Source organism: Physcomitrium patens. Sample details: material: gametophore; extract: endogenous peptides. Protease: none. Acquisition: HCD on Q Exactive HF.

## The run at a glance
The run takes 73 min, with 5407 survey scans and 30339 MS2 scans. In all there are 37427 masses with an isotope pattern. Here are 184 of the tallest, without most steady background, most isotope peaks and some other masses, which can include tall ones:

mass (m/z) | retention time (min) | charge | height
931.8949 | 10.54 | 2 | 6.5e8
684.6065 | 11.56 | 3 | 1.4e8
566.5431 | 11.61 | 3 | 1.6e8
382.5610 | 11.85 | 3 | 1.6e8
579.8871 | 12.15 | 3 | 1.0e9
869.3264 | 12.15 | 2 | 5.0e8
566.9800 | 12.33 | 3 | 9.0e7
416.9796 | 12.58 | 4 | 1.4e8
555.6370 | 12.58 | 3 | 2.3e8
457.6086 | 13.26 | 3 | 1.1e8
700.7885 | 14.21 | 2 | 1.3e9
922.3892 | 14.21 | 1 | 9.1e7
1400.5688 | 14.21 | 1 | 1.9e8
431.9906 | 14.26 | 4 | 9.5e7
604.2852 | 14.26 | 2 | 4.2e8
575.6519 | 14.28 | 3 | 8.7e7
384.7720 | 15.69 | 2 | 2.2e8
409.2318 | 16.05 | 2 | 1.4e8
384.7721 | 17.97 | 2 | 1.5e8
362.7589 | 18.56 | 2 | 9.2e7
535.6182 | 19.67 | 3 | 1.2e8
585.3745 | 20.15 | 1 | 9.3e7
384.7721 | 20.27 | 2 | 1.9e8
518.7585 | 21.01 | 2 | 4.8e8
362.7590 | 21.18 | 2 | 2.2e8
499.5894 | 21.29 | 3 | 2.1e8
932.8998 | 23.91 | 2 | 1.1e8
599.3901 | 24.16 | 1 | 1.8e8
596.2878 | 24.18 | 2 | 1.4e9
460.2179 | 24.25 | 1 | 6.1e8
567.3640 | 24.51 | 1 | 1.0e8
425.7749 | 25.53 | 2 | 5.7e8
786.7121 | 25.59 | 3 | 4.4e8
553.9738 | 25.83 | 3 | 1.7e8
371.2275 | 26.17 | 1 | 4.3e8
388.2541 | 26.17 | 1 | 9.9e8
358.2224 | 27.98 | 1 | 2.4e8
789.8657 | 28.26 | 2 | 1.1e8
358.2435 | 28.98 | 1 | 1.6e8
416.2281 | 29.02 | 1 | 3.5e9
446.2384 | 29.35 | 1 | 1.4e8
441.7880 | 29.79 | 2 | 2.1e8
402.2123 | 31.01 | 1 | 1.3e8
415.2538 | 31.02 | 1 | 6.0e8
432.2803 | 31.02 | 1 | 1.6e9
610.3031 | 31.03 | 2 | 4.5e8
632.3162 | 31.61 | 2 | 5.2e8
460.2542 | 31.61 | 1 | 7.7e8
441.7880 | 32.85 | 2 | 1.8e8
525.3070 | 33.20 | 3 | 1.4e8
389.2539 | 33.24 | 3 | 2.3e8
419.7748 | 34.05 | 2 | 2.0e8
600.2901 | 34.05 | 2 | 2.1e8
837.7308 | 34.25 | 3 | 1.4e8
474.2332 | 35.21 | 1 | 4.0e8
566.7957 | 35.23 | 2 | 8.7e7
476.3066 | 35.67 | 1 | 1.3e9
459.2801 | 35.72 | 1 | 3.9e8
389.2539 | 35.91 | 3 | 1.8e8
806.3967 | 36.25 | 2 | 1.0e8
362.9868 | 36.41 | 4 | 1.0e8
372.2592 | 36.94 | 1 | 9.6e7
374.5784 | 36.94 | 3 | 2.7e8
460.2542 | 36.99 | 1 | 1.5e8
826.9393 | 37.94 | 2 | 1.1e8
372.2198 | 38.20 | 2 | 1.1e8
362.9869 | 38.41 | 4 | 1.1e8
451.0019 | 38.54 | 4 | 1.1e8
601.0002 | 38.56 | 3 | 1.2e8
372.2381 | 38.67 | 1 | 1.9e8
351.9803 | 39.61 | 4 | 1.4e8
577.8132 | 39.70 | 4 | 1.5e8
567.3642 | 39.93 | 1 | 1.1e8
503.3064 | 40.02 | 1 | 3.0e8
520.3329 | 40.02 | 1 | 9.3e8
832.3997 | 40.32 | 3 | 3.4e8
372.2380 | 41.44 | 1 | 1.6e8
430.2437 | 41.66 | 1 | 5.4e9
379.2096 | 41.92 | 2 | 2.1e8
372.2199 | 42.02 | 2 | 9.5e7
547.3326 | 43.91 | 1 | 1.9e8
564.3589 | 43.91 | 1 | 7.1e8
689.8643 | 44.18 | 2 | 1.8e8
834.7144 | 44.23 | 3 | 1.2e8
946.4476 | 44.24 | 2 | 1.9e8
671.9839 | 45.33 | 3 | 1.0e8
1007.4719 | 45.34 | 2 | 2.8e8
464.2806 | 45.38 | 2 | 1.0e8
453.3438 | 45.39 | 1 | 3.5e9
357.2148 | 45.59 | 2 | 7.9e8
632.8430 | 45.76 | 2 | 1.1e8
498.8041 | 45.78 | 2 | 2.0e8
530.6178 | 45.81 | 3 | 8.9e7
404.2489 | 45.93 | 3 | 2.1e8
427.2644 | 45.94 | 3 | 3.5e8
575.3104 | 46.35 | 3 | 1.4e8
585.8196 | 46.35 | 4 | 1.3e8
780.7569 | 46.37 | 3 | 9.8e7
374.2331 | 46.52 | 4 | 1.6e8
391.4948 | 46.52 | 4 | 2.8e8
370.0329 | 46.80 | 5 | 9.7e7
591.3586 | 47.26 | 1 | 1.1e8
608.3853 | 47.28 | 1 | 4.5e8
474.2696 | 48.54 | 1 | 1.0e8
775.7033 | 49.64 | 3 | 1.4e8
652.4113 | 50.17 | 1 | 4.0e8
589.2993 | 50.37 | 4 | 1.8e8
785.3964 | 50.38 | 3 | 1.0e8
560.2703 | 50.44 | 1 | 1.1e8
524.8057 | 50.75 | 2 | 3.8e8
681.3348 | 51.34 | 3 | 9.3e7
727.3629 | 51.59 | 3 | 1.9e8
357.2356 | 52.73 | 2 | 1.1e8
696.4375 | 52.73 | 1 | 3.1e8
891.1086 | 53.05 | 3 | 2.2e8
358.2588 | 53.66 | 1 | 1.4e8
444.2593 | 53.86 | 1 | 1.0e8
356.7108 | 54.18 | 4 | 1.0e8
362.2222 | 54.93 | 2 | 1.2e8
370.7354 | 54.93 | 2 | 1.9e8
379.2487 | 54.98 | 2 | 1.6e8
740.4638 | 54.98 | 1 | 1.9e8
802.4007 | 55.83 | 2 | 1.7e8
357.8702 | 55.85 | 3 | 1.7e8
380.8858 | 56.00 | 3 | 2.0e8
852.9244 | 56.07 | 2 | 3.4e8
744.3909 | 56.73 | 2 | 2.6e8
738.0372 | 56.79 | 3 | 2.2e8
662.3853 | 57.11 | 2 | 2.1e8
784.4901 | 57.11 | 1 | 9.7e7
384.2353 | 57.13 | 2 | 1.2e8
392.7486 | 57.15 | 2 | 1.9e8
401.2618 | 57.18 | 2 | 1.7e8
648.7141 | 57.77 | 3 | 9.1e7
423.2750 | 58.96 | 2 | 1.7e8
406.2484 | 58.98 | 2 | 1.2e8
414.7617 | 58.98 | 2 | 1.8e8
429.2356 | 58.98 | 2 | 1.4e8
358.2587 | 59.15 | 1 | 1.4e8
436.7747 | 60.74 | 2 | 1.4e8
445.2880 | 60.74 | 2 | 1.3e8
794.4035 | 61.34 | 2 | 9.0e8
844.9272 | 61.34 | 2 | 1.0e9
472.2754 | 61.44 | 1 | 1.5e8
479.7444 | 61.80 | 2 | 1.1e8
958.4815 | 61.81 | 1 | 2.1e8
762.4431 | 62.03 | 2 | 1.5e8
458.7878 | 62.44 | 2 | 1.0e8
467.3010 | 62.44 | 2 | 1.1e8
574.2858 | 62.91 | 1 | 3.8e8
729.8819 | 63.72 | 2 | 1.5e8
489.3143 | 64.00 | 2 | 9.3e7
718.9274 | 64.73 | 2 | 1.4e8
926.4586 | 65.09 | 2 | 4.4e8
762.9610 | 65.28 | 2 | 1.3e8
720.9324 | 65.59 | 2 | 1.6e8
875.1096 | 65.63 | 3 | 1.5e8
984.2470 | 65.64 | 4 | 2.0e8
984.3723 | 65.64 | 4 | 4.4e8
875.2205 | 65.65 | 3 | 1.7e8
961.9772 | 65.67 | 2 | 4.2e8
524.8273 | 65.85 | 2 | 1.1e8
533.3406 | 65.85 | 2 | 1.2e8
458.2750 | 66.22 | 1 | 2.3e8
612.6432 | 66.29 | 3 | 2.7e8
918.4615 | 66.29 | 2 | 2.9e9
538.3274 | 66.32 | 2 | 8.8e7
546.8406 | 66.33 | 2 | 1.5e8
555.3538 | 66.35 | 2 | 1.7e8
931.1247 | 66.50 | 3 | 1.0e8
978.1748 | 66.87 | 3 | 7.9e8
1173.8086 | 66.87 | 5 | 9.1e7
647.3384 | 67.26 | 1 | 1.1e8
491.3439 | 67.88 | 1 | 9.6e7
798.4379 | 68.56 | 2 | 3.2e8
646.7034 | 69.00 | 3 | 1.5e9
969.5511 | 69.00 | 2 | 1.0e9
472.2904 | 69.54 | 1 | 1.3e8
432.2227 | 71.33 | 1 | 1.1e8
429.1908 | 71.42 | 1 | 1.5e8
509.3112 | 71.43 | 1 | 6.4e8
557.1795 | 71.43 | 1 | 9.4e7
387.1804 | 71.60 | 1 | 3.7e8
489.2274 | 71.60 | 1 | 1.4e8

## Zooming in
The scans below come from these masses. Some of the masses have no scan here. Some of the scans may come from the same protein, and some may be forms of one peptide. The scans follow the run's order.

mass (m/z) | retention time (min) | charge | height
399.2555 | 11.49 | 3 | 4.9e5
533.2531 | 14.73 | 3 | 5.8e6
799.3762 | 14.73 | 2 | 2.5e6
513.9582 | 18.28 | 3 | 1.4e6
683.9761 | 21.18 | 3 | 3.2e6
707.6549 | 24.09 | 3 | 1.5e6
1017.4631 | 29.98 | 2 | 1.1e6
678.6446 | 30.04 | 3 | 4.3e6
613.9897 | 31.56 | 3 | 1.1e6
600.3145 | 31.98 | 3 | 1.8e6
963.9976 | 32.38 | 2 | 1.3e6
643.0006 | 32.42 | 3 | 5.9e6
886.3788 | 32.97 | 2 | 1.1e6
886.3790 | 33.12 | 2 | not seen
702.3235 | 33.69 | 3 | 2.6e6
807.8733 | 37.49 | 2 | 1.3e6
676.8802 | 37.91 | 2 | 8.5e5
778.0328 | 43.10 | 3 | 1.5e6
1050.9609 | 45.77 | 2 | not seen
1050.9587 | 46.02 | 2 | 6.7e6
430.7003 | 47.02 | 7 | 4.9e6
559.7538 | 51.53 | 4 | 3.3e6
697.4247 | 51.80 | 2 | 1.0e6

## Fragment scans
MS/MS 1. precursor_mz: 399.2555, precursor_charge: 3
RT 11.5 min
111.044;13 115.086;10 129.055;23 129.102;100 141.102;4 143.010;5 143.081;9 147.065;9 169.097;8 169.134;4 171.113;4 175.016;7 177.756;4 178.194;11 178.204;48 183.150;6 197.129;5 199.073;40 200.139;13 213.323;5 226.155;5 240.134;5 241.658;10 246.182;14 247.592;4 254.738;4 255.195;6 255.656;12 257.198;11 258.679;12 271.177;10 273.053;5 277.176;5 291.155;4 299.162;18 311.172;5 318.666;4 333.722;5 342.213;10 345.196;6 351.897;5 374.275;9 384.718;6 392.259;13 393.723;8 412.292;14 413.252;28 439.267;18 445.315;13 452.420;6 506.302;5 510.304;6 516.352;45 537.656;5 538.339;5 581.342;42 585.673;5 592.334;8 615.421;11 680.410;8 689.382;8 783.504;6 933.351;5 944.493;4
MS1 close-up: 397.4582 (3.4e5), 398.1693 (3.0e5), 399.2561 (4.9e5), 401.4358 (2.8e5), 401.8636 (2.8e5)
Hits:
  AAKAAPAVAAKKV (0.99)
Ions assigned: 115.086: a2, 143.081: b2, 240.134: internal-AAP, 246.182: y2, 255.656: b6 2+, 258.679: y5 2+, 271.177: b3, 311.172: internal-AAPA, 342.213: b4, 351.897: y11 3+, 374.275: y3, 392.259: y8 2+, 413.252: b5, 445.315: y4, 510.304: b6, 516.352: y5, 538.339: internal-PAVAAK, 581.342: b7, 615.421: y6, 680.410: b8, 783.504: y8

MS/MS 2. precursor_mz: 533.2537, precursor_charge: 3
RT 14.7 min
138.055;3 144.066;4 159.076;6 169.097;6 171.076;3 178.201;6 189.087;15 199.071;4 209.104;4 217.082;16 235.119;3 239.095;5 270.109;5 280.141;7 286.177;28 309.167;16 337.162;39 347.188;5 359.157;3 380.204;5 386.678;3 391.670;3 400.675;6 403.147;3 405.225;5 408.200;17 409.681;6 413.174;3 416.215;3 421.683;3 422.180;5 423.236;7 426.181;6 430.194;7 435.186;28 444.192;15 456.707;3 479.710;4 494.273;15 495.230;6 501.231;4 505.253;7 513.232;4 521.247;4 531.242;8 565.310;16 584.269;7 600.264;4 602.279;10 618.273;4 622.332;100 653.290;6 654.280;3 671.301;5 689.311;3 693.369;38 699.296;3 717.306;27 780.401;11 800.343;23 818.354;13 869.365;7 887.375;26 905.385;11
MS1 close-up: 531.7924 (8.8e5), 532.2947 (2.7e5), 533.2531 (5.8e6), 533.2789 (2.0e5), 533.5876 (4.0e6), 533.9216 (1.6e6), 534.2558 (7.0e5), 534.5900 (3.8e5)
Hits:
  DTAKDADTSAGAAHPAV (0.99)
Ions assigned: 159.076: internal-SA, 169.097: internal-PA, 189.087: a2, 199.071: b2-H2O, 209.104: internal-AH, 217.082: b2, 235.119: internal-HP, 270.109: b3-H2O, 280.141: internal-AAH, 286.177: y3, 337.162: internal-GAAH, 347.188: y8 2+, 359.157: b7 2+, 400.675: b8-H2O 2+, 403.147: internal-DADT, 405.225: y4-H2O, 409.681: b8 2+, 416.215: b4, 423.236: y4, 430.194: internal-KDAD, 444.192: b9-H2O 2+, 479.710: b10-H2O 2+, 494.273: y5, 513.232: b5-H2O, 531.242: b5, 565.310: y6, 584.269: b6-H2O, 602.279: b6, 622.332: y7, 689.311: a7, 693.369: y8, 699.296: b7-H2O, 717.306: b7, 780.401: y9, 800.343: b8-H2O, 818.354: b8, 887.375: b9-H2O, 905.385: b9

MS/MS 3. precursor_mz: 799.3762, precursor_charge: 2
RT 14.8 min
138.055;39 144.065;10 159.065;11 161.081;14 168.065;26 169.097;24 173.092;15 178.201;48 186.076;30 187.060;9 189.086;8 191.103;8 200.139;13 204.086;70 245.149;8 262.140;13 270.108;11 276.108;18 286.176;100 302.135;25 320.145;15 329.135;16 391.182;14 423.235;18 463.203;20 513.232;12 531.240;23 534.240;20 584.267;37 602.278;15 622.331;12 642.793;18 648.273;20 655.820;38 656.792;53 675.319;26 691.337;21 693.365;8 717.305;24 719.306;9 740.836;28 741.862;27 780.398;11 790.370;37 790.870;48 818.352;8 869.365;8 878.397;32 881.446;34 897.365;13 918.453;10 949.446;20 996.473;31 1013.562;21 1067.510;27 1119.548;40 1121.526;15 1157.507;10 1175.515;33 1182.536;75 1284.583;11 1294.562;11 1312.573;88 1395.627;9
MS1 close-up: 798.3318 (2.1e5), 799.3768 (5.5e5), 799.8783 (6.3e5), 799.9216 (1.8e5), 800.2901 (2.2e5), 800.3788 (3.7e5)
The same neutral mass as scan 2, in a different charge state and at about the same time. Shared peaks include that scan's b6, b7, b8, y3, y4, y7, y8 and y9.
Hits:
  DTAKDADTSAGAAHPAV (0.99)
Ions assigned: 169.097: internal-PA, 173.092: internal-TA, 189.086: a2, 200.139: internal-AK, 270.108: b3-H2O, 286.176: y3, 423.235: y4, 513.232: b5-H2O, 531.240: b5, 584.267: b6-H2O, 602.278: b6, 622.331: y7, 648.273: b14-NH3 2+, 655.820: y14 2+, 656.792: b14 2+, 691.337: y15 2+, 693.365: y8, 717.305: b7, 740.836: b16 2+, 741.862: y16 2+, 780.398: y9, 790.370: p-H2O 2+, 790.870: p-NH3 2+, 818.352: b8, 881.446: y10, 996.473: y11, 1067.510: y12, 1157.507: b13-H2O, 1175.515: b13, 1182.536: y13, 1284.583: a14, 1294.562: b14-H2O, 1312.573: b14

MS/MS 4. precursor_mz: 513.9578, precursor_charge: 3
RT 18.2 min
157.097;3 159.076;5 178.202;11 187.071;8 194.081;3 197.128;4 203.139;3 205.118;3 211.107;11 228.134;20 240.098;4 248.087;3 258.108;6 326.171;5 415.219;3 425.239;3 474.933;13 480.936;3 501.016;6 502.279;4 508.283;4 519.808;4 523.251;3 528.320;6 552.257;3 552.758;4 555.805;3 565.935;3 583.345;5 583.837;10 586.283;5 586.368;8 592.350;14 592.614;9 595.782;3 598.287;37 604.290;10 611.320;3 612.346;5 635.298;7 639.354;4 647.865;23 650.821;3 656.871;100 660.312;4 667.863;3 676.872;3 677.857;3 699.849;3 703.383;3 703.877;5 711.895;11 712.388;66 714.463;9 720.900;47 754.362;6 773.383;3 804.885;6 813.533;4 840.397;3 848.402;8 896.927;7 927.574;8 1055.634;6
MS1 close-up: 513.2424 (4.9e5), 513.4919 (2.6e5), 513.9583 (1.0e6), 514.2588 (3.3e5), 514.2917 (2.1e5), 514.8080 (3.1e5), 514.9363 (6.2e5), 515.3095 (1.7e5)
Hits:
  VQEQQNVKRVQLA (0.99)
Ions assigned: 203.139: y2, 211.107: b2-NH3, 228.134: b2, 240.098: internal-QE-H2O, 258.108: internal-QE, 480.936: y12 3+, 508.283: p-NH3 3+, 519.808: y9-NH3 2+, 528.320: y9 2+, 555.805: b9 2+, 583.837: y10-NH3 2+, 586.368: y5, 592.350: y10 2+, 647.865: y11-H2O 2+, 656.871: y11 2+, 711.895: y12-H2O 2+, 712.388: y12-NH3 2+, 714.463: y6, 720.900: y12 2+, 813.533: y7, 927.574: y8, 1055.634: y9

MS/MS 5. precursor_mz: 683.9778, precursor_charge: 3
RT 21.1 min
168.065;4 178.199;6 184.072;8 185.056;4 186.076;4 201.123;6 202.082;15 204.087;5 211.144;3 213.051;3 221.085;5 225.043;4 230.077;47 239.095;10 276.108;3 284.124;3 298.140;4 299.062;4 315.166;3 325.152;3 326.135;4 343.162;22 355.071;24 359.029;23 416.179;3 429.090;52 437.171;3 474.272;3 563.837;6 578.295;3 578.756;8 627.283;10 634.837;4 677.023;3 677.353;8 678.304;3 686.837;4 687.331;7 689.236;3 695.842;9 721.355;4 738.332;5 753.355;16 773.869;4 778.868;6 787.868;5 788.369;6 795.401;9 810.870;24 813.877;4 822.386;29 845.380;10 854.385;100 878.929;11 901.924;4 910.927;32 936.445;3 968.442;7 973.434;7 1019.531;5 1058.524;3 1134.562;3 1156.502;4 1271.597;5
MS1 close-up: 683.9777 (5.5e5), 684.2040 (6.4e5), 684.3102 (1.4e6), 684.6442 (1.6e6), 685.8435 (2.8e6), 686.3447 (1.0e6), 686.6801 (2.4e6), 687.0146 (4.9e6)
Hits:
  NDISDDQQDIQRGKGM(+15.99)VD (0.99)
Ions assigned: 201.123: internal-IS, 202.082: a2, 213.051: b2-NH3, 230.077: b2, 315.166: a3, 325.152: b3-H2O, 326.135: b3-NH3, 343.162: b3, 437.171: y4, 678.304: p-NH3 3+, 686.837: y12-H2O 2+, 687.331: y12-NH3 2+, 695.842: y12 2+, 721.355: y13-CH4SO 2+, 753.355: y13 2+, 778.868: y14-CH4SO 2+, 810.870: y14 2+, 822.386: y15-CH4SO 2+, 845.380: y15-H2O 2+, 854.385: y15 2+, 878.929: y16-CH4SO 2+, 901.924: y16-H2O 2+, 910.927: y16 2+, 936.445: y17-CH4SO 2+, 968.442: y17 2+, 1019.531: y9, 1134.562: y10

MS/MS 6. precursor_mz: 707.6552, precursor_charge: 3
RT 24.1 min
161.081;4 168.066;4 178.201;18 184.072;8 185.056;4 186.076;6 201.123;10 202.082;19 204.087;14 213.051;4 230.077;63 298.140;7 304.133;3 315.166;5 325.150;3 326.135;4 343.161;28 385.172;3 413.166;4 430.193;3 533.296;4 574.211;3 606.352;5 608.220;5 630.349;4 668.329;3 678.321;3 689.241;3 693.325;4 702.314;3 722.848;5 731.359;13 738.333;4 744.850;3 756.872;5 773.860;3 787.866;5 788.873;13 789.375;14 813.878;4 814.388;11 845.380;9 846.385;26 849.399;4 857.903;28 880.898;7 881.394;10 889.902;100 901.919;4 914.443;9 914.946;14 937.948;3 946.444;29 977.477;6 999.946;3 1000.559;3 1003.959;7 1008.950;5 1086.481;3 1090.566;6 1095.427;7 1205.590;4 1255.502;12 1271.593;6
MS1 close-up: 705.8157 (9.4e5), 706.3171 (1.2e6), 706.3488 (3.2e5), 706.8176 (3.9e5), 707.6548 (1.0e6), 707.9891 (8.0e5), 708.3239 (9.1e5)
Relative to scan 5, this peptide measures about 71.03 Da heavier. Recurring here: that scan's b2 and b3. Moved by the same mass, divided by the ion's charge: that scan's y9 to 1090.566 (y10 here), y10 to 1205.590 (y11 here), y12 2+ to 731.359 (y13 2+ here), y13 2+ to 788.873 (y14 2+ here), y14 2+ to 846.385 (y15 2+ here).
Hits:
  NDISDDQQDIQRGKGM(+15.99)VDA (0.99)
Ions assigned: 201.123: internal-IS, 202.082: a2, 213.051: b2-NH3, 230.077: b2, 304.133: internal-GM(+15.99)V, 315.166: a3, 325.150: b3-H2O, 326.135: b3-NH3, 343.161: b3, 413.166: b4-NH3, 430.193: b4, 693.325: y7, 722.848: y13-NH3 2+, 731.359: y13 2+, 756.872: y14-CH4SO 2+, 788.873: y14 2+, 789.375: y14 2+ 13C, 814.388: y15-CH4SO 2+, 846.385: y15 2+, 857.903: y16-CH4SO 2+, 880.898: y16-H2O 2+, 881.394: y16-NH3 2+, 889.902: y16 2+, 914.443: y17-CH4SO 2+, 914.946: y17-CH4SO 2+ 13C, 946.444: y17 2+, 977.477: y9, 1003.959: y18 2+, 1090.566: y10, 1205.590: y11, 1255.502: b11-NH3

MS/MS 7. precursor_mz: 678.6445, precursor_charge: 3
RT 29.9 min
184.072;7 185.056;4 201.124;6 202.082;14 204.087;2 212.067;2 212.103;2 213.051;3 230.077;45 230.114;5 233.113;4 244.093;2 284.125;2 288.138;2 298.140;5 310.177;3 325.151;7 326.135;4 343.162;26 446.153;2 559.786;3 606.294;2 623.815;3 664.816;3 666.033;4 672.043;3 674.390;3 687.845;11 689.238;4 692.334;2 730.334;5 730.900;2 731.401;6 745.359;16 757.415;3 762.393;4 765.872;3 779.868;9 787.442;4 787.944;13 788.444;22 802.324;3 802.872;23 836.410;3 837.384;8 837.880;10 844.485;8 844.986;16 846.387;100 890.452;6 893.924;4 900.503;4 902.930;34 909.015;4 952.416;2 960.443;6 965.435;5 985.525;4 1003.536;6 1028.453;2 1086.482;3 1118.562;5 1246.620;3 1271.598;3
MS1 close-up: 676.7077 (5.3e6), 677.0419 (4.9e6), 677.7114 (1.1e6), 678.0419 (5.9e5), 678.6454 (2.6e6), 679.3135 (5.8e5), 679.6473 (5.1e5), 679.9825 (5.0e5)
Compared with scan 5, this peptide measures about 16.00 Da lighter. Recurring here: that scan's b2 and b3. Shifted by that mass, divided by the ion's charge: scan 5's y9 to 1003.536, y10 to 1118.562, y12 2+ to 687.845, y13 2+ to 745.359, y14 2+ to 802.872.
Hits:
  NDISDDQQDIQRGKGMVD (0.99)
Ions assigned: 201.124: internal-IS, 202.082: a2, 212.067: b2-H2O, 213.051: b2-NH3, 230.077: b2, 233.113: y2, 244.093: internal-DQ, 288.138: internal-GMV, 325.151: b3-H2O, 326.135: b3-NH3, 343.162: b3, 446.153: internal-SDDQ, 559.786: y10 2+, 606.294: y6, 623.815: y11 2+, 687.845: y12 2+, 745.359: y13 2+, 762.393: y7, 802.872: y14 2+, 837.384: y15-H2O 2+, 837.880: y15-NH3 2+, 846.387: y15 2+, 890.452: y8, 893.924: y16-H2O 2+, 902.930: y16 2+, 960.443: y17 2+, 985.525: y9-H2O, 1003.536: y9, 1118.562: y10, 1246.620: y11

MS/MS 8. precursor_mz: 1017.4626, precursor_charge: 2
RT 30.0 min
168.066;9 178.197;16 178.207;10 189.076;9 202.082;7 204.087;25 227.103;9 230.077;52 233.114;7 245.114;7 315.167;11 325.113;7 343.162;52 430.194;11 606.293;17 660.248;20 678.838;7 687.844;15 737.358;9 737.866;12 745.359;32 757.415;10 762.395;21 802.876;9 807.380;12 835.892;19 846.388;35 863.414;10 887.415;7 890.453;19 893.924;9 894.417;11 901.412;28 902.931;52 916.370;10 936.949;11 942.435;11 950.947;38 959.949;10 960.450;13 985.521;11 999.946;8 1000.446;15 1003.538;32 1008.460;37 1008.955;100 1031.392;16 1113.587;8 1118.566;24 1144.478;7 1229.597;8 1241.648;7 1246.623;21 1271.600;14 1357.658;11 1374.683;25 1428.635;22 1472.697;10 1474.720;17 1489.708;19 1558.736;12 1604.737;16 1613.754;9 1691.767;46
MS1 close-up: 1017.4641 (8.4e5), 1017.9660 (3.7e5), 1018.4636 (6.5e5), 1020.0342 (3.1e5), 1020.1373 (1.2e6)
Same neutral mass as scan 7, in a different charge state and at about the same time. Recurring here: that scan's y10, y11, y12 2+, y13 2+, y14 2+, y15 2+, y16 2+ and y17 2+.
Hits:
  NDISDDQQDIQRGKGMVD (0.99)
Ions assigned: 202.082: a2, 230.077: b2, 233.114: y2, 315.167: a3, 343.162: b3, 430.194: b4, 606.293: y6, 660.248: b6, 678.838: y12-H2O 2+, 687.844: y12 2+, 745.359: y13 2+, 762.395: y7, 802.876: y14 2+, 807.380: b14 2+, 835.892: b15 2+, 846.388: y15 2+, 890.453: y8, 893.924: y16-H2O 2+, 894.417: y16-NH3 2+, 901.412: b16 2+, 902.931: y16 2+, 916.370: b8, 942.435: b17-NH3 2+, 950.947: b17 2+, 960.450: y17 2+, 985.521: y9-H2O, 1003.538: y9, 1008.460: p-H2O 2+, 1008.955: p-NH3 2+, 1031.392: b9, 1118.566: y10, 1144.478: b10, 1229.597: y11-NH3, 1246.623: y11, 1357.658: y12-NH3, 1374.683: y12, 1428.635: b12, 1489.708: y13, 1604.737: y14, 1613.754: b14, 1691.767: y15

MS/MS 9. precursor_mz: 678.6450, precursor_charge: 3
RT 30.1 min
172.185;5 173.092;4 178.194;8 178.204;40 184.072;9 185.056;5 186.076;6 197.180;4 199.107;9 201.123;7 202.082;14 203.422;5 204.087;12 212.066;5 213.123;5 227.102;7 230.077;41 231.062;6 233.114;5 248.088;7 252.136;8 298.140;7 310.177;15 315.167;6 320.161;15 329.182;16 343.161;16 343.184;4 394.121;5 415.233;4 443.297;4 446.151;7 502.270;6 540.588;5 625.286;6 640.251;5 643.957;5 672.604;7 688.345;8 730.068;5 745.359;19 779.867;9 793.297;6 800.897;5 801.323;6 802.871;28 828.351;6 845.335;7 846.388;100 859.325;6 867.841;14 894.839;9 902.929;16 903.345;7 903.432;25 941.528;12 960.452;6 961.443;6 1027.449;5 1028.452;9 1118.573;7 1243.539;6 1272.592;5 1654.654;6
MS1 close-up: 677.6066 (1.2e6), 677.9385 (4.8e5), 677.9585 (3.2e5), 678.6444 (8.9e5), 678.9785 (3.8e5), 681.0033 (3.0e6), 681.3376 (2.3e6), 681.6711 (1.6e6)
Same precursor as scan 7 and at about the same time. Shared peaks include scan 7's b3, y2, y10, y13 2+, y14 2+, y15 2+, y16 2+ and y17 2+.
Hits:
  NDISDDQQDIQRGKGMVD (0.90)
Ions assigned: 202.082: a2, 212.066: b2-H2O, 230.077: b2, 233.114: y2, 315.167: a3, 343.161: b3, 446.151: internal-SDDQ, 502.270: y9 2+, 745.359: y13 2+, 802.871: y14 2+, 846.388: y15 2+, 902.929: y16 2+, 903.432: y16 2+ 13C, 960.452: y17 2+, 1118.573: y10

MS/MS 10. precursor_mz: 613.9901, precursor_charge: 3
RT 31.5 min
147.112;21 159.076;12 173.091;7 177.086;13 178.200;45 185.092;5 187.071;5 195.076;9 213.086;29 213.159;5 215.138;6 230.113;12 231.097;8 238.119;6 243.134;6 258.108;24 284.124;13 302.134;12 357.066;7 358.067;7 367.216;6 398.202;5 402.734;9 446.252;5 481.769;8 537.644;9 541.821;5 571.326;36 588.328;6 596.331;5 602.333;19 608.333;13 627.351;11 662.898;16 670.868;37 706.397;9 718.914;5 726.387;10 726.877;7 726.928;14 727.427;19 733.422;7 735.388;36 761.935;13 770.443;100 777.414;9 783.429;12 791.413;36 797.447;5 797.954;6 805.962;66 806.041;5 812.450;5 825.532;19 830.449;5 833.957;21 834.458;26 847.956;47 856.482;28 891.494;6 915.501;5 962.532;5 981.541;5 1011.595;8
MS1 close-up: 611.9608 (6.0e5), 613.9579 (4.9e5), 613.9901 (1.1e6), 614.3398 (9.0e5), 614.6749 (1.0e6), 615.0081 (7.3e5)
Hits:
  AGELESGNAGEPAKLIRQ (0.90)
Ions assigned: 230.113: a3, 258.108: b3, 541.821: y10 2+, 627.351: y12 2+, 670.868: y13 2+, 726.387: y14-H2O 2+, 726.877: y14-NH3 2+, 735.388: y14 2+, 825.532: y7, 1011.595: y9

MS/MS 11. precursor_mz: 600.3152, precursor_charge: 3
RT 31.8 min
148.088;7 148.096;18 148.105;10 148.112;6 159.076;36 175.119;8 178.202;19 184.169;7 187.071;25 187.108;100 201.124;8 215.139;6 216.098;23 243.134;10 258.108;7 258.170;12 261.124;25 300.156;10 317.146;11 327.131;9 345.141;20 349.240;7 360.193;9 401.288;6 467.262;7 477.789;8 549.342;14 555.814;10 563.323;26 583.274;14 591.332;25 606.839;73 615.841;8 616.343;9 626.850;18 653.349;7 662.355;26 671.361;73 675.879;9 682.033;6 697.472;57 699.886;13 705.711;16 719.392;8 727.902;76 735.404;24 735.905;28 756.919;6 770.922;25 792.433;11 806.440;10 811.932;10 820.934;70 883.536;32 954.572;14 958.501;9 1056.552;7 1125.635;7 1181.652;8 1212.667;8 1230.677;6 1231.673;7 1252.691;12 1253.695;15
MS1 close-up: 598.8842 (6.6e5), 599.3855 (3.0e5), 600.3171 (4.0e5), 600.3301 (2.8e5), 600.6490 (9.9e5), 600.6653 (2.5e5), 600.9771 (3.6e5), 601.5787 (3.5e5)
Hits:
  SAGELESGNAGEPAKLIR (0.99)
Ions assigned: 159.076: b2, 175.119: y1, 187.071: internal-GE, 215.139: internal-EL-CO, 216.098: b3, 243.134: internal-EL, 258.108: internal-AGE, 300.156: internal-GEL, 317.146: a4, 327.131: b4-H2O, 345.141: b4, 349.240: y6 2+, 401.288: y3, 477.789: y9 2+, 563.323: y11 2+, 606.839: y12 2+, 662.355: y13-H2O 2+, 671.361: y13 2+, 697.472: y6, 719.392: y14-NH3 2+, 727.902: y14 2+, 811.932: y16-H2O 2+, 820.934: y16 2+, 883.536: y8, 954.572: y9, 1125.635: y11, 1212.667: y12

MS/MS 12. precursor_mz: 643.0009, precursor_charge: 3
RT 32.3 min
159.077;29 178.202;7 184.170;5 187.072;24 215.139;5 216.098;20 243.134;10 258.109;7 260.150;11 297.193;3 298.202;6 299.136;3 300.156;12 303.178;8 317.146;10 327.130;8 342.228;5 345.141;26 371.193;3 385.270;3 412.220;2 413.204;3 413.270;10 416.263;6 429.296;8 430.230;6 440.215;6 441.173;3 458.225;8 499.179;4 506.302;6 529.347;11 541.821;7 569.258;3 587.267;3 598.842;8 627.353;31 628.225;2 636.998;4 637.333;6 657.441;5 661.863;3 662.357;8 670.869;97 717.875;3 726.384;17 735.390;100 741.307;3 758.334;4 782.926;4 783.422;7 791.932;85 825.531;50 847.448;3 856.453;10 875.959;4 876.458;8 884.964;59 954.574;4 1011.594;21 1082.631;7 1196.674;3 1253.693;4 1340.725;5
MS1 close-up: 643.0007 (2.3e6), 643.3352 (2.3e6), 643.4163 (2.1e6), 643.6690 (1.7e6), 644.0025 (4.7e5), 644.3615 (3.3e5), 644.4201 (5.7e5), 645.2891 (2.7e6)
Compared with scan 10, the neutral mass is about 87.03 Da heavier. The peaks in common include scan 10's y7, y9, y10 2+, y12 2+, y13 2+ and y14 2+. Shifted by that mass: scan 10's b3 to 345.141 (b4 here).
Hits:
  SAGELESGNAGEPAKLIRQ (0.99)
Ions assigned: 159.077: b2, 187.072: internal-GE, 215.139: internal-EL-CO, 216.098: b3, 243.134: internal-EL, 258.109: internal-AGE, 297.193: internal-PAK, 300.156: internal-GEL, 303.178: y2, 317.146: a4, 327.130: b4-H2O, 345.141: b4, 371.193: internal-AGEL, 413.270: y7 2+, 416.263: y3, 430.230: a5, 440.215: b5-H2O, 458.225: b5, 506.302: y9 2+, 529.347: y4, 541.821: y10 2+, 569.258: b6-H2O, 587.267: b6, 598.842: y11 2+, 627.353: y12 2+, 636.998: p-H2O 3+, 637.333: p-H2O 3+ 13C, 657.441: y5, 661.863: y13-H2O 2+, 662.357: y13-NH3 2+, 670.869: y13 2+, 726.384: y14-H2O 2+, 735.390: y14 2+, 782.926: y15-H2O 2+, 783.422: y15-NH3 2+, 791.932: y15 2+, 825.531: y7, 847.448: y16-H2O 2+, 856.453: y16 2+, 875.959: y17-H2O 2+, 876.458: y17-NH3 2+, 884.964: y17 2+, 954.574: y8, 1011.594: y9, 1082.631: y10, 1196.674: y11, 1253.693: y12, 1340.725: y13

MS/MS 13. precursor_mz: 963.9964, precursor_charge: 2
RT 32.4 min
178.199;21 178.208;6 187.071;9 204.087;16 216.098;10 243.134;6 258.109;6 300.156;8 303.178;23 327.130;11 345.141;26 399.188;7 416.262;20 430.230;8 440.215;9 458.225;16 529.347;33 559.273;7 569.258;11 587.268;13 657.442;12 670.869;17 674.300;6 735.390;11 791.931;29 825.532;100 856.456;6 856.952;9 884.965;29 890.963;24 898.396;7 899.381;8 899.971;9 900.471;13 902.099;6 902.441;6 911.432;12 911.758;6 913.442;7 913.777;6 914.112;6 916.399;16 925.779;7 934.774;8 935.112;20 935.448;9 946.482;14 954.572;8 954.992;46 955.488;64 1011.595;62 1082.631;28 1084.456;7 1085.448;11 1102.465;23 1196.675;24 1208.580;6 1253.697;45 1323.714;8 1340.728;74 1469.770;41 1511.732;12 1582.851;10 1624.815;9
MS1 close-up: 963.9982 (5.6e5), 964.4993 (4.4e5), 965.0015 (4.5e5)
The same neutral mass as scan 12, at another charge and at about the same time. Shared peaks include that scan's y11, y12, y13, y13 2+, y14 2+, y15 2+, y16 2+ and y17 2+.
Hits:
  SAGELESGNAGEPAKLIRQ (0.99)
Ions assigned: 187.071: internal-GE, 216.098: b3, 243.134: internal-EL, 258.109: internal-AGE, 300.156: internal-GEL, 303.178: y2, 327.130: b4-H2O, 345.141: b4, 416.262: y3, 430.230: a5, 440.215: b5-H2O, 458.225: b5, 529.347: y4, 559.273: a6, 569.258: b6-H2O, 587.268: b6, 657.442: y5, 670.869: y13 2+, 674.300: b7, 735.390: y14 2+, 791.931: y15 2+, 825.532: y7, 856.456: y16 2+, 856.952: y16 2+ 13C, 884.965: y17 2+, 890.963: b18 2+, 898.396: b10-H2O, 899.381: b10-NH3, 916.399: b10, 954.572: y8, 954.992: p-H2O 2+, 955.488: p-NH3 2+, 1011.595: y9, 1082.631: y10, 1084.456: b12-H2O, 1085.448: b12-NH3, 1102.465: b12, 1196.675: y11, 1253.697: y12, 1323.714: y13-NH3, 1340.728: y13, 1469.770: y14, 1511.732: b16, 1582.851: y15, 1624.815: b17

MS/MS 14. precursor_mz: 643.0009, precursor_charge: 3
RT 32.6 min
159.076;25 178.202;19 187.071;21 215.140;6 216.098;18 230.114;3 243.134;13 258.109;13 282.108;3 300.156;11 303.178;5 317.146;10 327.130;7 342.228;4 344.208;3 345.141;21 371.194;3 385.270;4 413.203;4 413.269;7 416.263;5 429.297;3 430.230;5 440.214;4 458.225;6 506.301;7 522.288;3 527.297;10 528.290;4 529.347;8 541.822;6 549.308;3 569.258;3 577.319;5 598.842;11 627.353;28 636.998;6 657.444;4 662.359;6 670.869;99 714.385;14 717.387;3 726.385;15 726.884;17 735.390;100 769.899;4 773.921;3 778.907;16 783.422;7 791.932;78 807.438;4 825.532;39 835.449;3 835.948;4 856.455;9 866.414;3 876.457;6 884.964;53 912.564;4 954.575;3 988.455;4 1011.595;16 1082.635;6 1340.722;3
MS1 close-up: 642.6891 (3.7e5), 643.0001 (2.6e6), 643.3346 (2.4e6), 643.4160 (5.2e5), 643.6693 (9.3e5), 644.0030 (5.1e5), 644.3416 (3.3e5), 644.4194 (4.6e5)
The same precursor as scan 12 and at about the same time. The peaks in common include scan 12's y11 2+, y12 2+, y13, y13 2+, y14 2+, y15 2+, y16 2+ and y17 2+.
Hits:
  SAGELESGNAGEPAKLIRQ (0.99)
Ions assigned: 159.076: b2, 187.071: internal-GE, 215.140: internal-EL-CO, 216.098: b3, 243.134: internal-EL, 258.109: internal-AGE, 300.156: internal-GEL, 303.178: y2, 317.146: a4, 327.130: b4-H2O, 345.141: b4, 371.194: internal-AGEL, 413.269: y7 2+, 416.263: y3, 430.230: a5, 440.214: b5-H2O, 458.225: b5, 506.301: y9 2+, 529.347: y4, 541.822: y10 2+, 569.258: b6-H2O, 598.842: y11 2+, 627.353: y12 2+, 636.998: p-H2O 3+, 657.444: y5, 662.359: y13-NH3 2+, 670.869: y13 2+, 726.385: y14-H2O 2+, 726.884: y14-H2O 2+ 13C, 735.390: y14 2+, 783.422: y15-NH3 2+, 791.932: y15 2+, 825.532: y7, 856.455: y16 2+, 876.457: y17-NH3 2+, 884.964: y17 2+, 954.575: y8, 1011.595: y9, 1082.635: y10, 1340.722: y13

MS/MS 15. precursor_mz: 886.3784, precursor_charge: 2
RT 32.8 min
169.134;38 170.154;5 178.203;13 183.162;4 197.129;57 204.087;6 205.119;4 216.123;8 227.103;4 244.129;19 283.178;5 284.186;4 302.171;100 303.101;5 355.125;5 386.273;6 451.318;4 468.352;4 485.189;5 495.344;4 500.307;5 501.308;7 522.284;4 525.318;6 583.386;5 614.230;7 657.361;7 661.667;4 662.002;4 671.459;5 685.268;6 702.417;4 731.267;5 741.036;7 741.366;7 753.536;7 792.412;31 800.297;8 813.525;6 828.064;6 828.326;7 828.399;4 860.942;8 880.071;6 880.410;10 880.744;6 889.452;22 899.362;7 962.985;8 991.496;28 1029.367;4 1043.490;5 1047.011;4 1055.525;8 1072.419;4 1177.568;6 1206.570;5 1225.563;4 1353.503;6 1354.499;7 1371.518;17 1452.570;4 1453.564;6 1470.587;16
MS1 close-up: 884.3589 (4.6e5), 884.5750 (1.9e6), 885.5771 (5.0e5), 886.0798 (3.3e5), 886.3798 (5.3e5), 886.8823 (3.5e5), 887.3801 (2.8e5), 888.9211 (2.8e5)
Hits:
  VDPEEEEADNDAGVPVS (0.90)
Ions assigned: 205.119: y2, 302.171: y3, 485.189: internal-PEEE, 614.230: internal-PEEEE, 685.268: internal-PEEEEA, 828.326: b7, 899.362: b8, 1353.503: b13-H2O, 1354.499: b13-NH3, 1371.518: b13, 1452.570: b14-H2O, 1453.564: b14-NH3, 1470.587: b14

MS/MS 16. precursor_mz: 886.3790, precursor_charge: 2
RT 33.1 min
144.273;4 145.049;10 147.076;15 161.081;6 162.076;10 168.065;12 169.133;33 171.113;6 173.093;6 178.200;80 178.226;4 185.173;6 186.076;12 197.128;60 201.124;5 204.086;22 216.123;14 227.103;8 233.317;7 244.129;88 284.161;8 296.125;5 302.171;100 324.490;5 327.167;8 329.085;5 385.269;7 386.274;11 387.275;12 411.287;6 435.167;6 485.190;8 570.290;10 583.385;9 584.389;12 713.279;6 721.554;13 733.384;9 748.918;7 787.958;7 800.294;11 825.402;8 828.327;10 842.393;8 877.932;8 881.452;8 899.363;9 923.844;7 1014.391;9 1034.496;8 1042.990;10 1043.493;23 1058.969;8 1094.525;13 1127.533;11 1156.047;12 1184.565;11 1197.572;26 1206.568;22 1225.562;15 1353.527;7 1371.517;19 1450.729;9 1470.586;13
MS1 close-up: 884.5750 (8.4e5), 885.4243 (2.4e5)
Same precursor as scan 15 and at about the same time. Recurring here: that scan's b7, b8, b13, b14 and y3.
Hits:
  VDPEEEEADNDAGVPVS (0.90)
Ions assigned: 284.161: a3, 302.171: y3, 828.327: b7, 899.363: b8, 1014.391: b9, 1371.517: b13, 1470.586: b14

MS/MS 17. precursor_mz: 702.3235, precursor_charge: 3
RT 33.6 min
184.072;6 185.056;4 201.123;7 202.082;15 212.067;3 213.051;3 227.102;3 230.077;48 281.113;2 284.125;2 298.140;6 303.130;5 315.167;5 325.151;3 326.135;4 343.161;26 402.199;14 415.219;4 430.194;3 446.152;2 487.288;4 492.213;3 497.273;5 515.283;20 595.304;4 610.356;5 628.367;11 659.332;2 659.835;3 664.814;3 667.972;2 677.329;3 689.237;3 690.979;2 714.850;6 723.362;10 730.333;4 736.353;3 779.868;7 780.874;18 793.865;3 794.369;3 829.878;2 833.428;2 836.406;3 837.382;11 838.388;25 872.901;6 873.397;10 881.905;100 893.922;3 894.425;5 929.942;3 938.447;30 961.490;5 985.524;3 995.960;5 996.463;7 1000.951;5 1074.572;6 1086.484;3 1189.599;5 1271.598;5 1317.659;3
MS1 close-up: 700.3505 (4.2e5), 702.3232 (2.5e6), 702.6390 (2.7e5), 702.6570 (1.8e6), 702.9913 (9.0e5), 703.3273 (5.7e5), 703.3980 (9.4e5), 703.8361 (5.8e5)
Compared with scan 6, this peptide measures about 16.00 Da lighter. Recurring here: scan 6's b2, b3 and b4. Moved by the same mass, divided by the ion's charge: scan 6's y7 to 677.329, y9 to 961.490, y10 to 1074.572, y11 to 1189.599, y13 2+ to 723.362.
Hits:
  NDISDDQQDIQRGKGMVDA (0.99)
Ions assigned: 201.123: internal-IS, 202.082: a2, 212.067: b2-H2O, 213.051: b2-NH3, 230.077: b2, 315.167: a3, 325.151: b3-H2O, 326.135: b3-NH3, 343.161: b3, 402.199: a4, 430.194: b4, 446.152: internal-SDDQ, 492.213: y5, 595.304: y11 2+, 659.332: y12 2+, 659.835: y12 2+ 13C, 677.329: y7, 714.850: y13-NH3 2+, 723.362: y13 2+, 780.874: y14 2+, 829.878: y15-NH3 2+, 833.428: y8, 838.388: y15 2+, 872.901: y16-H2O 2+, 873.397: y16-NH3 2+, 881.905: y16 2+, 929.942: y17-NH3 2+, 938.447: y17 2+, 961.490: y9, 995.960: y18 2+, 996.463: y18 2+ 13C, 1074.572: y10, 1189.599: y11, 1317.659: y12

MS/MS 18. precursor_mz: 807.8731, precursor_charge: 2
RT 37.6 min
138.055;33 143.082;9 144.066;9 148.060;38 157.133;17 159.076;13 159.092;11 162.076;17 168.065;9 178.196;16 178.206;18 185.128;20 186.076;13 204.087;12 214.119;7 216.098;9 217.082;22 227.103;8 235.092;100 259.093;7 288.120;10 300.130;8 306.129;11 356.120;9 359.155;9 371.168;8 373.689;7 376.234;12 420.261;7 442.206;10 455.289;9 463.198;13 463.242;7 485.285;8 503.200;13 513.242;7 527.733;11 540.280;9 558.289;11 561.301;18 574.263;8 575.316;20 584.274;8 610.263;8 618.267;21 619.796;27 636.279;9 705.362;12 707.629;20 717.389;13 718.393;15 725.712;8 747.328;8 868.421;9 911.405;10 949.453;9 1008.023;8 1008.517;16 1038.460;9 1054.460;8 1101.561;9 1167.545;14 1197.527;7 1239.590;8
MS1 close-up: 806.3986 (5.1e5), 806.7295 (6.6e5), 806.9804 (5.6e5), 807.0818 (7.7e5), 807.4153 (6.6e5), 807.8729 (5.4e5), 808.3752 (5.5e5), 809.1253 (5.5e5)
Hits:
  AISQGTFYGGGQAAASE (0.99)
Ions assigned: 148.060: y1, 157.133: a2, 185.128: b2, 214.119: internal-AAA, 217.082: y2-H2O, 235.092: y2, 288.120: y3-H2O, 300.130: internal-GGGQ, 306.129: y3, 359.155: y4-H2O, 540.280: b6-H2O, 558.289: b6, 705.362: b7, 747.328: y9, 868.421: b8, 1167.545: b12, 1197.527: y13-H2O

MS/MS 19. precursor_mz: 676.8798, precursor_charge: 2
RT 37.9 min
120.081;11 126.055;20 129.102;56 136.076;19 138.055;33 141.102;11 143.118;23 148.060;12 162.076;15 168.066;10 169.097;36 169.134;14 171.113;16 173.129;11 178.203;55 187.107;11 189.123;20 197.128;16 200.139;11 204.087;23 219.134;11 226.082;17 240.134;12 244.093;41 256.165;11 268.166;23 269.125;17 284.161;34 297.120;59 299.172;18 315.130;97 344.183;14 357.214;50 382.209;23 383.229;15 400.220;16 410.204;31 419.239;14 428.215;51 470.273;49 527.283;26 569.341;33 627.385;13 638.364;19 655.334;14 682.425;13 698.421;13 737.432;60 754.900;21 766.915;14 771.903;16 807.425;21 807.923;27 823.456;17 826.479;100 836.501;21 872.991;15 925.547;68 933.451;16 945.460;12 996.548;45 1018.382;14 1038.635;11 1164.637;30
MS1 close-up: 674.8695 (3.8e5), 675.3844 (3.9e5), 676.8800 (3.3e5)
Hits:
  ENALVGAAKAAPAVA (0.99)
Ions assigned: 141.102: internal-AP-CO, 169.097: internal-AP, 171.113: y2-H2O, 189.123: y2, 200.139: internal-AK, 226.082: b2-H2O, 240.134: internal-AAP, 244.093: b2, 268.166: internal-PAV, 297.120: b3-H2O, 299.172: internal-NAL, 315.130: b3, 357.214: y4, 400.220: a4, 410.204: b4-H2O, 428.215: b4, 527.283: b5, 627.385: y7, 698.421: y8, 826.479: y10, 925.547: y11, 996.548: b11, 1038.635: y12, 1164.637: b13

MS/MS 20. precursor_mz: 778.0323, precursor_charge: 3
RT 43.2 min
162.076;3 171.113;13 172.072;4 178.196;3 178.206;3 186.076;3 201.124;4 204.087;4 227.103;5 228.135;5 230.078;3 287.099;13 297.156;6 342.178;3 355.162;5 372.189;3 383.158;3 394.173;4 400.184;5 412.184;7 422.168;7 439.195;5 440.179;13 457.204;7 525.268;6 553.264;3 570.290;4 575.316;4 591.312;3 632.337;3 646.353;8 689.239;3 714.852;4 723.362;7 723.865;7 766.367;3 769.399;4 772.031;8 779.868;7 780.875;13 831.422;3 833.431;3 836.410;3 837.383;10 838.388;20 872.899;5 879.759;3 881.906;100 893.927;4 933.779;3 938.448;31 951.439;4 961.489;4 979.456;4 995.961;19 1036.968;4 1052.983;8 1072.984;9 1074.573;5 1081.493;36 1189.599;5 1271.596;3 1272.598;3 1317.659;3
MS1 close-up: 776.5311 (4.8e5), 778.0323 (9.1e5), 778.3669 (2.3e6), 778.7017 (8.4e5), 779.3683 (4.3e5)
Compared with scan 17, the neutral mass is about 227.13 Da heavier. Shared peaks include scan 17's y11, y12, y13 2+, y14 2+, y15 2+, y16 2+, y17 2+ and y18 2+. Moved by the same mass: that scan's b2 to 457.204 (b5 here), b3 to 570.290 (b6 here).
Hits:
  GLGNDISDDQQDIQRGKGMVDA (0.99)
Ions assigned: 171.113: b2, 172.072: internal-GN, 201.124: internal-IS, 228.135: b3, 230.078: internal-ND, 287.099: internal-GND, 342.178: b4, 400.184: internal-LGND, 439.195: b5-H2O, 440.179: b5-NH3, 457.204: b5, 553.264: b6-NH3, 570.290: b6, 714.852: y13-NH3 2+, 723.362: y13 2+, 723.865: y13 2+ 13C, 772.031: p-H2O 3+, 780.875: y14 2+, 833.431: y8, 838.388: y15 2+, 872.899: y16-H2O 2+, 881.906: y16 2+, 938.448: y17 2+, 961.489: y9, 995.961: y18 2+, 1052.983: y19 2+, 1072.984: y20-NH3 2+, 1074.573: y10, 1081.493: y20 2+, 1189.599: y11, 1317.659: y12

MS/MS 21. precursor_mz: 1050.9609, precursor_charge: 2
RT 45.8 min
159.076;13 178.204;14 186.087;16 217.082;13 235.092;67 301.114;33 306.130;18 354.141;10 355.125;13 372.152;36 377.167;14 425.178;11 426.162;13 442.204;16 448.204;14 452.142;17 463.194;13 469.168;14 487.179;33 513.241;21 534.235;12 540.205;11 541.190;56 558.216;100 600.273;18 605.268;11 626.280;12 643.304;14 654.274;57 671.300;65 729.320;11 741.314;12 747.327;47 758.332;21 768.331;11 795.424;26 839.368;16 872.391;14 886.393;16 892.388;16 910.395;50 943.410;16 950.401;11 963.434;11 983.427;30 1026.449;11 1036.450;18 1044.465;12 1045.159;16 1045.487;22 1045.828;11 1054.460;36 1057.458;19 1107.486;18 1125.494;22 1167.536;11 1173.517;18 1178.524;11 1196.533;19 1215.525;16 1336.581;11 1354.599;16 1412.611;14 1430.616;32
Relative to scan 18, the neutral mass is about 486.18 Da heavier. Shared peaks include that scan's y2, y3 and y9. Moved by the same mass: scan 18's b2 to 671.300 (b7 here), b6 to 1044.465 (b11 here), b8 to 1354.599 (b13 here).
Hits:
  DANADAISQGTFYGGGQAAASE (0.99)
Ions assigned: 159.076: a2, 186.087: internal-AN, 217.082: y2-H2O, 235.092: y2, 301.114: b3, 306.130: y3, 354.141: b4-H2O, 355.125: b4-NH3, 372.152: b4, 377.167: y4, 448.204: y5, 469.168: b5-H2O, 487.179: b5, 540.205: b6-H2O, 541.190: b6-NH3, 558.216: b6, 643.304: a7, 654.274: b7-NH3, 671.300: b7, 729.320: y9-H2O, 747.327: y9, 758.332: b8, 886.393: b9, 892.388: y10-H2O, 910.395: y10, 943.410: b10, 1026.449: b11-H2O, 1044.465: b11, 1057.458: y11, 1173.517: b12-H2O, 1215.525: y13, 1336.581: b13-H2O, 1354.599: b13, 1412.611: y15-H2O, 1430.616: y15

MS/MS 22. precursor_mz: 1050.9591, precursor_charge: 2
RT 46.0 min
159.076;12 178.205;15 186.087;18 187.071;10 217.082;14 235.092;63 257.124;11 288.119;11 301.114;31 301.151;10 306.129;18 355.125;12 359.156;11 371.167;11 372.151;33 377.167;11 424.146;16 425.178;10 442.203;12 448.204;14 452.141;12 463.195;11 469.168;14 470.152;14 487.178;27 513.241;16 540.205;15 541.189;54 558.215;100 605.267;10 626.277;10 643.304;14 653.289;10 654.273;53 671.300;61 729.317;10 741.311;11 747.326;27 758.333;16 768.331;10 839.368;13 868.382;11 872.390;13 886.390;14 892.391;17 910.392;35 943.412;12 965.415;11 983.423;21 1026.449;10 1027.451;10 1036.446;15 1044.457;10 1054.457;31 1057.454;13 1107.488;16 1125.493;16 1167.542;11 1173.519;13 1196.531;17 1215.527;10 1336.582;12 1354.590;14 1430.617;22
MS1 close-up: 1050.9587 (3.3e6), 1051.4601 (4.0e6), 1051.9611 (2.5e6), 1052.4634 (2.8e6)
Same precursor as scan 21 and at about the same time. The peaks in common include that scan's y3, y4, y5, y9, y10, y11, y13 and y15.
Hits:
  DANADAISQGTFYGGGQAAASE (0.99)
Ions assigned: 159.076: a2, 186.087: internal-AN, 187.071: b2, 217.082: y2-H2O, 235.092: y2, 257.124: internal-ANA, 288.119: y3-H2O, 301.114: b3, 301.151: internal-AAAS, 306.129: y3, 355.125: b4-NH3, 359.156: y4-H2O, 372.151: b4, 377.167: y4, 448.204: y5, 469.168: b5-H2O, 470.152: b5-NH3, 487.178: b5, 540.205: b6-H2O, 541.189: b6-NH3, 558.215: b6, 643.304: a7, 653.289: b7-H2O, 654.273: b7-NH3, 671.300: b7, 729.317: y9-H2O, 741.311: b8-NH3, 747.326: y9, 758.333: b8, 868.382: b9-H2O, 886.390: b9, 910.392: y10, 943.412: b10, 1026.449: b11-H2O, 1027.451: b11-H2O 13C, 1044.457: b11, 1057.454: y11, 1173.519: b12-H2O, 1215.527: y13, 1336.582: b13-H2O, 1354.590: b13, 1430.617: y15

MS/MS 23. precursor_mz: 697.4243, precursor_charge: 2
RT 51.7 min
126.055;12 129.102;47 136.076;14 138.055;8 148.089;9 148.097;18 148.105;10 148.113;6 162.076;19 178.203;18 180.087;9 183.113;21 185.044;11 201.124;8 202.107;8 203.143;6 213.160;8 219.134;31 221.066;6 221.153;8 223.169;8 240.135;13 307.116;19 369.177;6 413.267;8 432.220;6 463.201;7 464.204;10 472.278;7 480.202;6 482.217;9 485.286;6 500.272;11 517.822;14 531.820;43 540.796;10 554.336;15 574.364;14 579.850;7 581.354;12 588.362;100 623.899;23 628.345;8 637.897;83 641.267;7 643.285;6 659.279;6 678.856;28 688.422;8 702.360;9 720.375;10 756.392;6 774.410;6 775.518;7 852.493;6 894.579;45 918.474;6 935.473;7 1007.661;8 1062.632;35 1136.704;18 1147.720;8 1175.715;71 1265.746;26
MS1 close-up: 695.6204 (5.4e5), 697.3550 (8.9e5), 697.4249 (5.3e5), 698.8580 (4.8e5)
Hits:
  KEEIPRVPIIVT (0.99)
Ions assigned: 201.124: y2-H2O, 213.160: internal-IV, 219.134: y2, 240.135: b2-H2O, 369.177: b3-H2O, 472.278: a4, 500.272: b4, 531.820: b9 2+, 579.850: b10-NH3 2+, 588.362: b10 2+, 637.897: b11 2+, 688.422: p-H2O 2+, 852.493: b7, 894.579: y8, 1007.661: y9, 1062.632: b9, 1136.704: y10, 1147.720: a10, 1175.715: b10, 1265.746: y11

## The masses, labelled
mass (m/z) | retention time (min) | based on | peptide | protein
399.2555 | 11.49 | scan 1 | AAKAAPAVAAKKV | AAA+ ATPase domain-containing protein (A0A7I4CKH4)
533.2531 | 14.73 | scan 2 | DTAKDADTSAGAAHPAV | Uncharacterized protein (A0A2K1IIH6)
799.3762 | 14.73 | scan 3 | DTAKDADTSAGAAHPAV | Uncharacterized protein (A0A2K1IIH6)
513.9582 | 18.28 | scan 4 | VQEQQNVKRVQLA | Ribulose bisphosphate carboxylase/oxygenase activase, chloroplastic (A0A2K1JCZ6)
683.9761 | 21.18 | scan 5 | NDISDDQQDIQRGKGM(+15.99)VD | Ribulose bisphosphate carboxylase/oxygenase activase, chloroplastic (A0A2K1JCZ6)
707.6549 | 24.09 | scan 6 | NDISDDQQDIQRGKGM(+15.99)VDA | Ribulose bisphosphate carboxylase/oxygenase activase, chloroplastic (A0A2K1JCZ6)
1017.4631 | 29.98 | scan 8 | NDISDDQQDIQRGKGMVD | Ribulose bisphosphate carboxylase/oxygenase activase, chloroplastic (A0A2K1JCZ6)
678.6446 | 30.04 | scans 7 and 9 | NDISDDQQDIQRGKGMVD | Ribulose bisphosphate carboxylase/oxygenase activase, chloroplastic (A0A2K1JCZ6)
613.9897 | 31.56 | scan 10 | AGELESGNAGEPAKLIRQ | Ribulose bisphosphate carboxylase/oxygenase activase, chloroplastic (A0A2K1JCZ6)
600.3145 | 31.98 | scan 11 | SAGELESGNAGEPAKLIR | Ribulose bisphosphate carboxylase/oxygenase activase, chloroplastic (A0A2K1JCZ6)
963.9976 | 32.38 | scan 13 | SAGELESGNAGEPAKLIRQ | Ribulose bisphosphate carboxylase/oxygenase activase, chloroplastic (A0A2K1JCZ6)
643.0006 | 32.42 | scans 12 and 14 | SAGELESGNAGEPAKLIRQ | Ribulose bisphosphate carboxylase/oxygenase activase, chloroplastic (A0A2K1JCZ6)
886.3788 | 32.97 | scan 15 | VDPEEEEADNDAGVPVS | Uncharacterized protein (A0A2K1IIH6)
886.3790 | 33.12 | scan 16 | VDPEEEEADNDAGVPVS | Uncharacterized protein (A0A2K1IIH6)
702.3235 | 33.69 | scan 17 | NDISDDQQDIQRGKGMVDA | Ribulose bisphosphate carboxylase/oxygenase activase, chloroplastic (A0A2K1JCZ6)
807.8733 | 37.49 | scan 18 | AISQGTFYGGGQAAASE | Ribulose bisphosphate carboxylase/oxygenase activase, chloroplastic (A0A2K1JCZ6)
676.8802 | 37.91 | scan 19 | ENALVGAAKAAPAVA | AAA+ ATPase domain-containing protein (A0A7I4CKH4)
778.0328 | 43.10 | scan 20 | GLGNDISDDQQDIQRGKGMVDA | Ribulose bisphosphate carboxylase/oxygenase activase, chloroplastic (A0A2K1JCZ6)
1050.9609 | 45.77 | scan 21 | DANADAISQGTFYGGGQAAASE | Ribulose bisphosphate carboxylase/oxygenase activase, chloroplastic (A0A2K1JCZ6)
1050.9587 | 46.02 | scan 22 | DANADAISQGTFYGGGQAAASE | Ribulose bisphosphate carboxylase/oxygenase activase, chloroplastic (A0A2K1JCZ6)
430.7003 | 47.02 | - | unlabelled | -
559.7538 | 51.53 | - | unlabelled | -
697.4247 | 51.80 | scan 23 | KEEIPRVPIIVT | Ribulose bisphosphate carboxylase/oxygenase activase, chloroplastic (A0A2K1JCZ6)

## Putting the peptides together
- Scans 1 and 19: 2 peptides of AAA+ ATPase domain-containing protein (LOC112275813, A0A7I4CKH4). These scans cover residues 131-149 of its 738 residues.
- Scans 2, 3, 15 and 16: 2 peptides of Uncharacterized protein (PHYPA_027770, A0A2K1IIH6). These scans cover residues 145-178 of its 178 residues.
- Scans 4, 5, 6, 7, 8, 9, 10, 11, 12, 13, 14, 17, 18, 20, 21, 22 and 23: 10 peptides of Ribulose bisphosphate carboxylase/oxygenase activase, chloroplastic (LOC112292188, A0A2K1JCZ6). These scans cover residues 75-96, 192-210, 274-285, 403-415 and 426-447 of its 447 residues.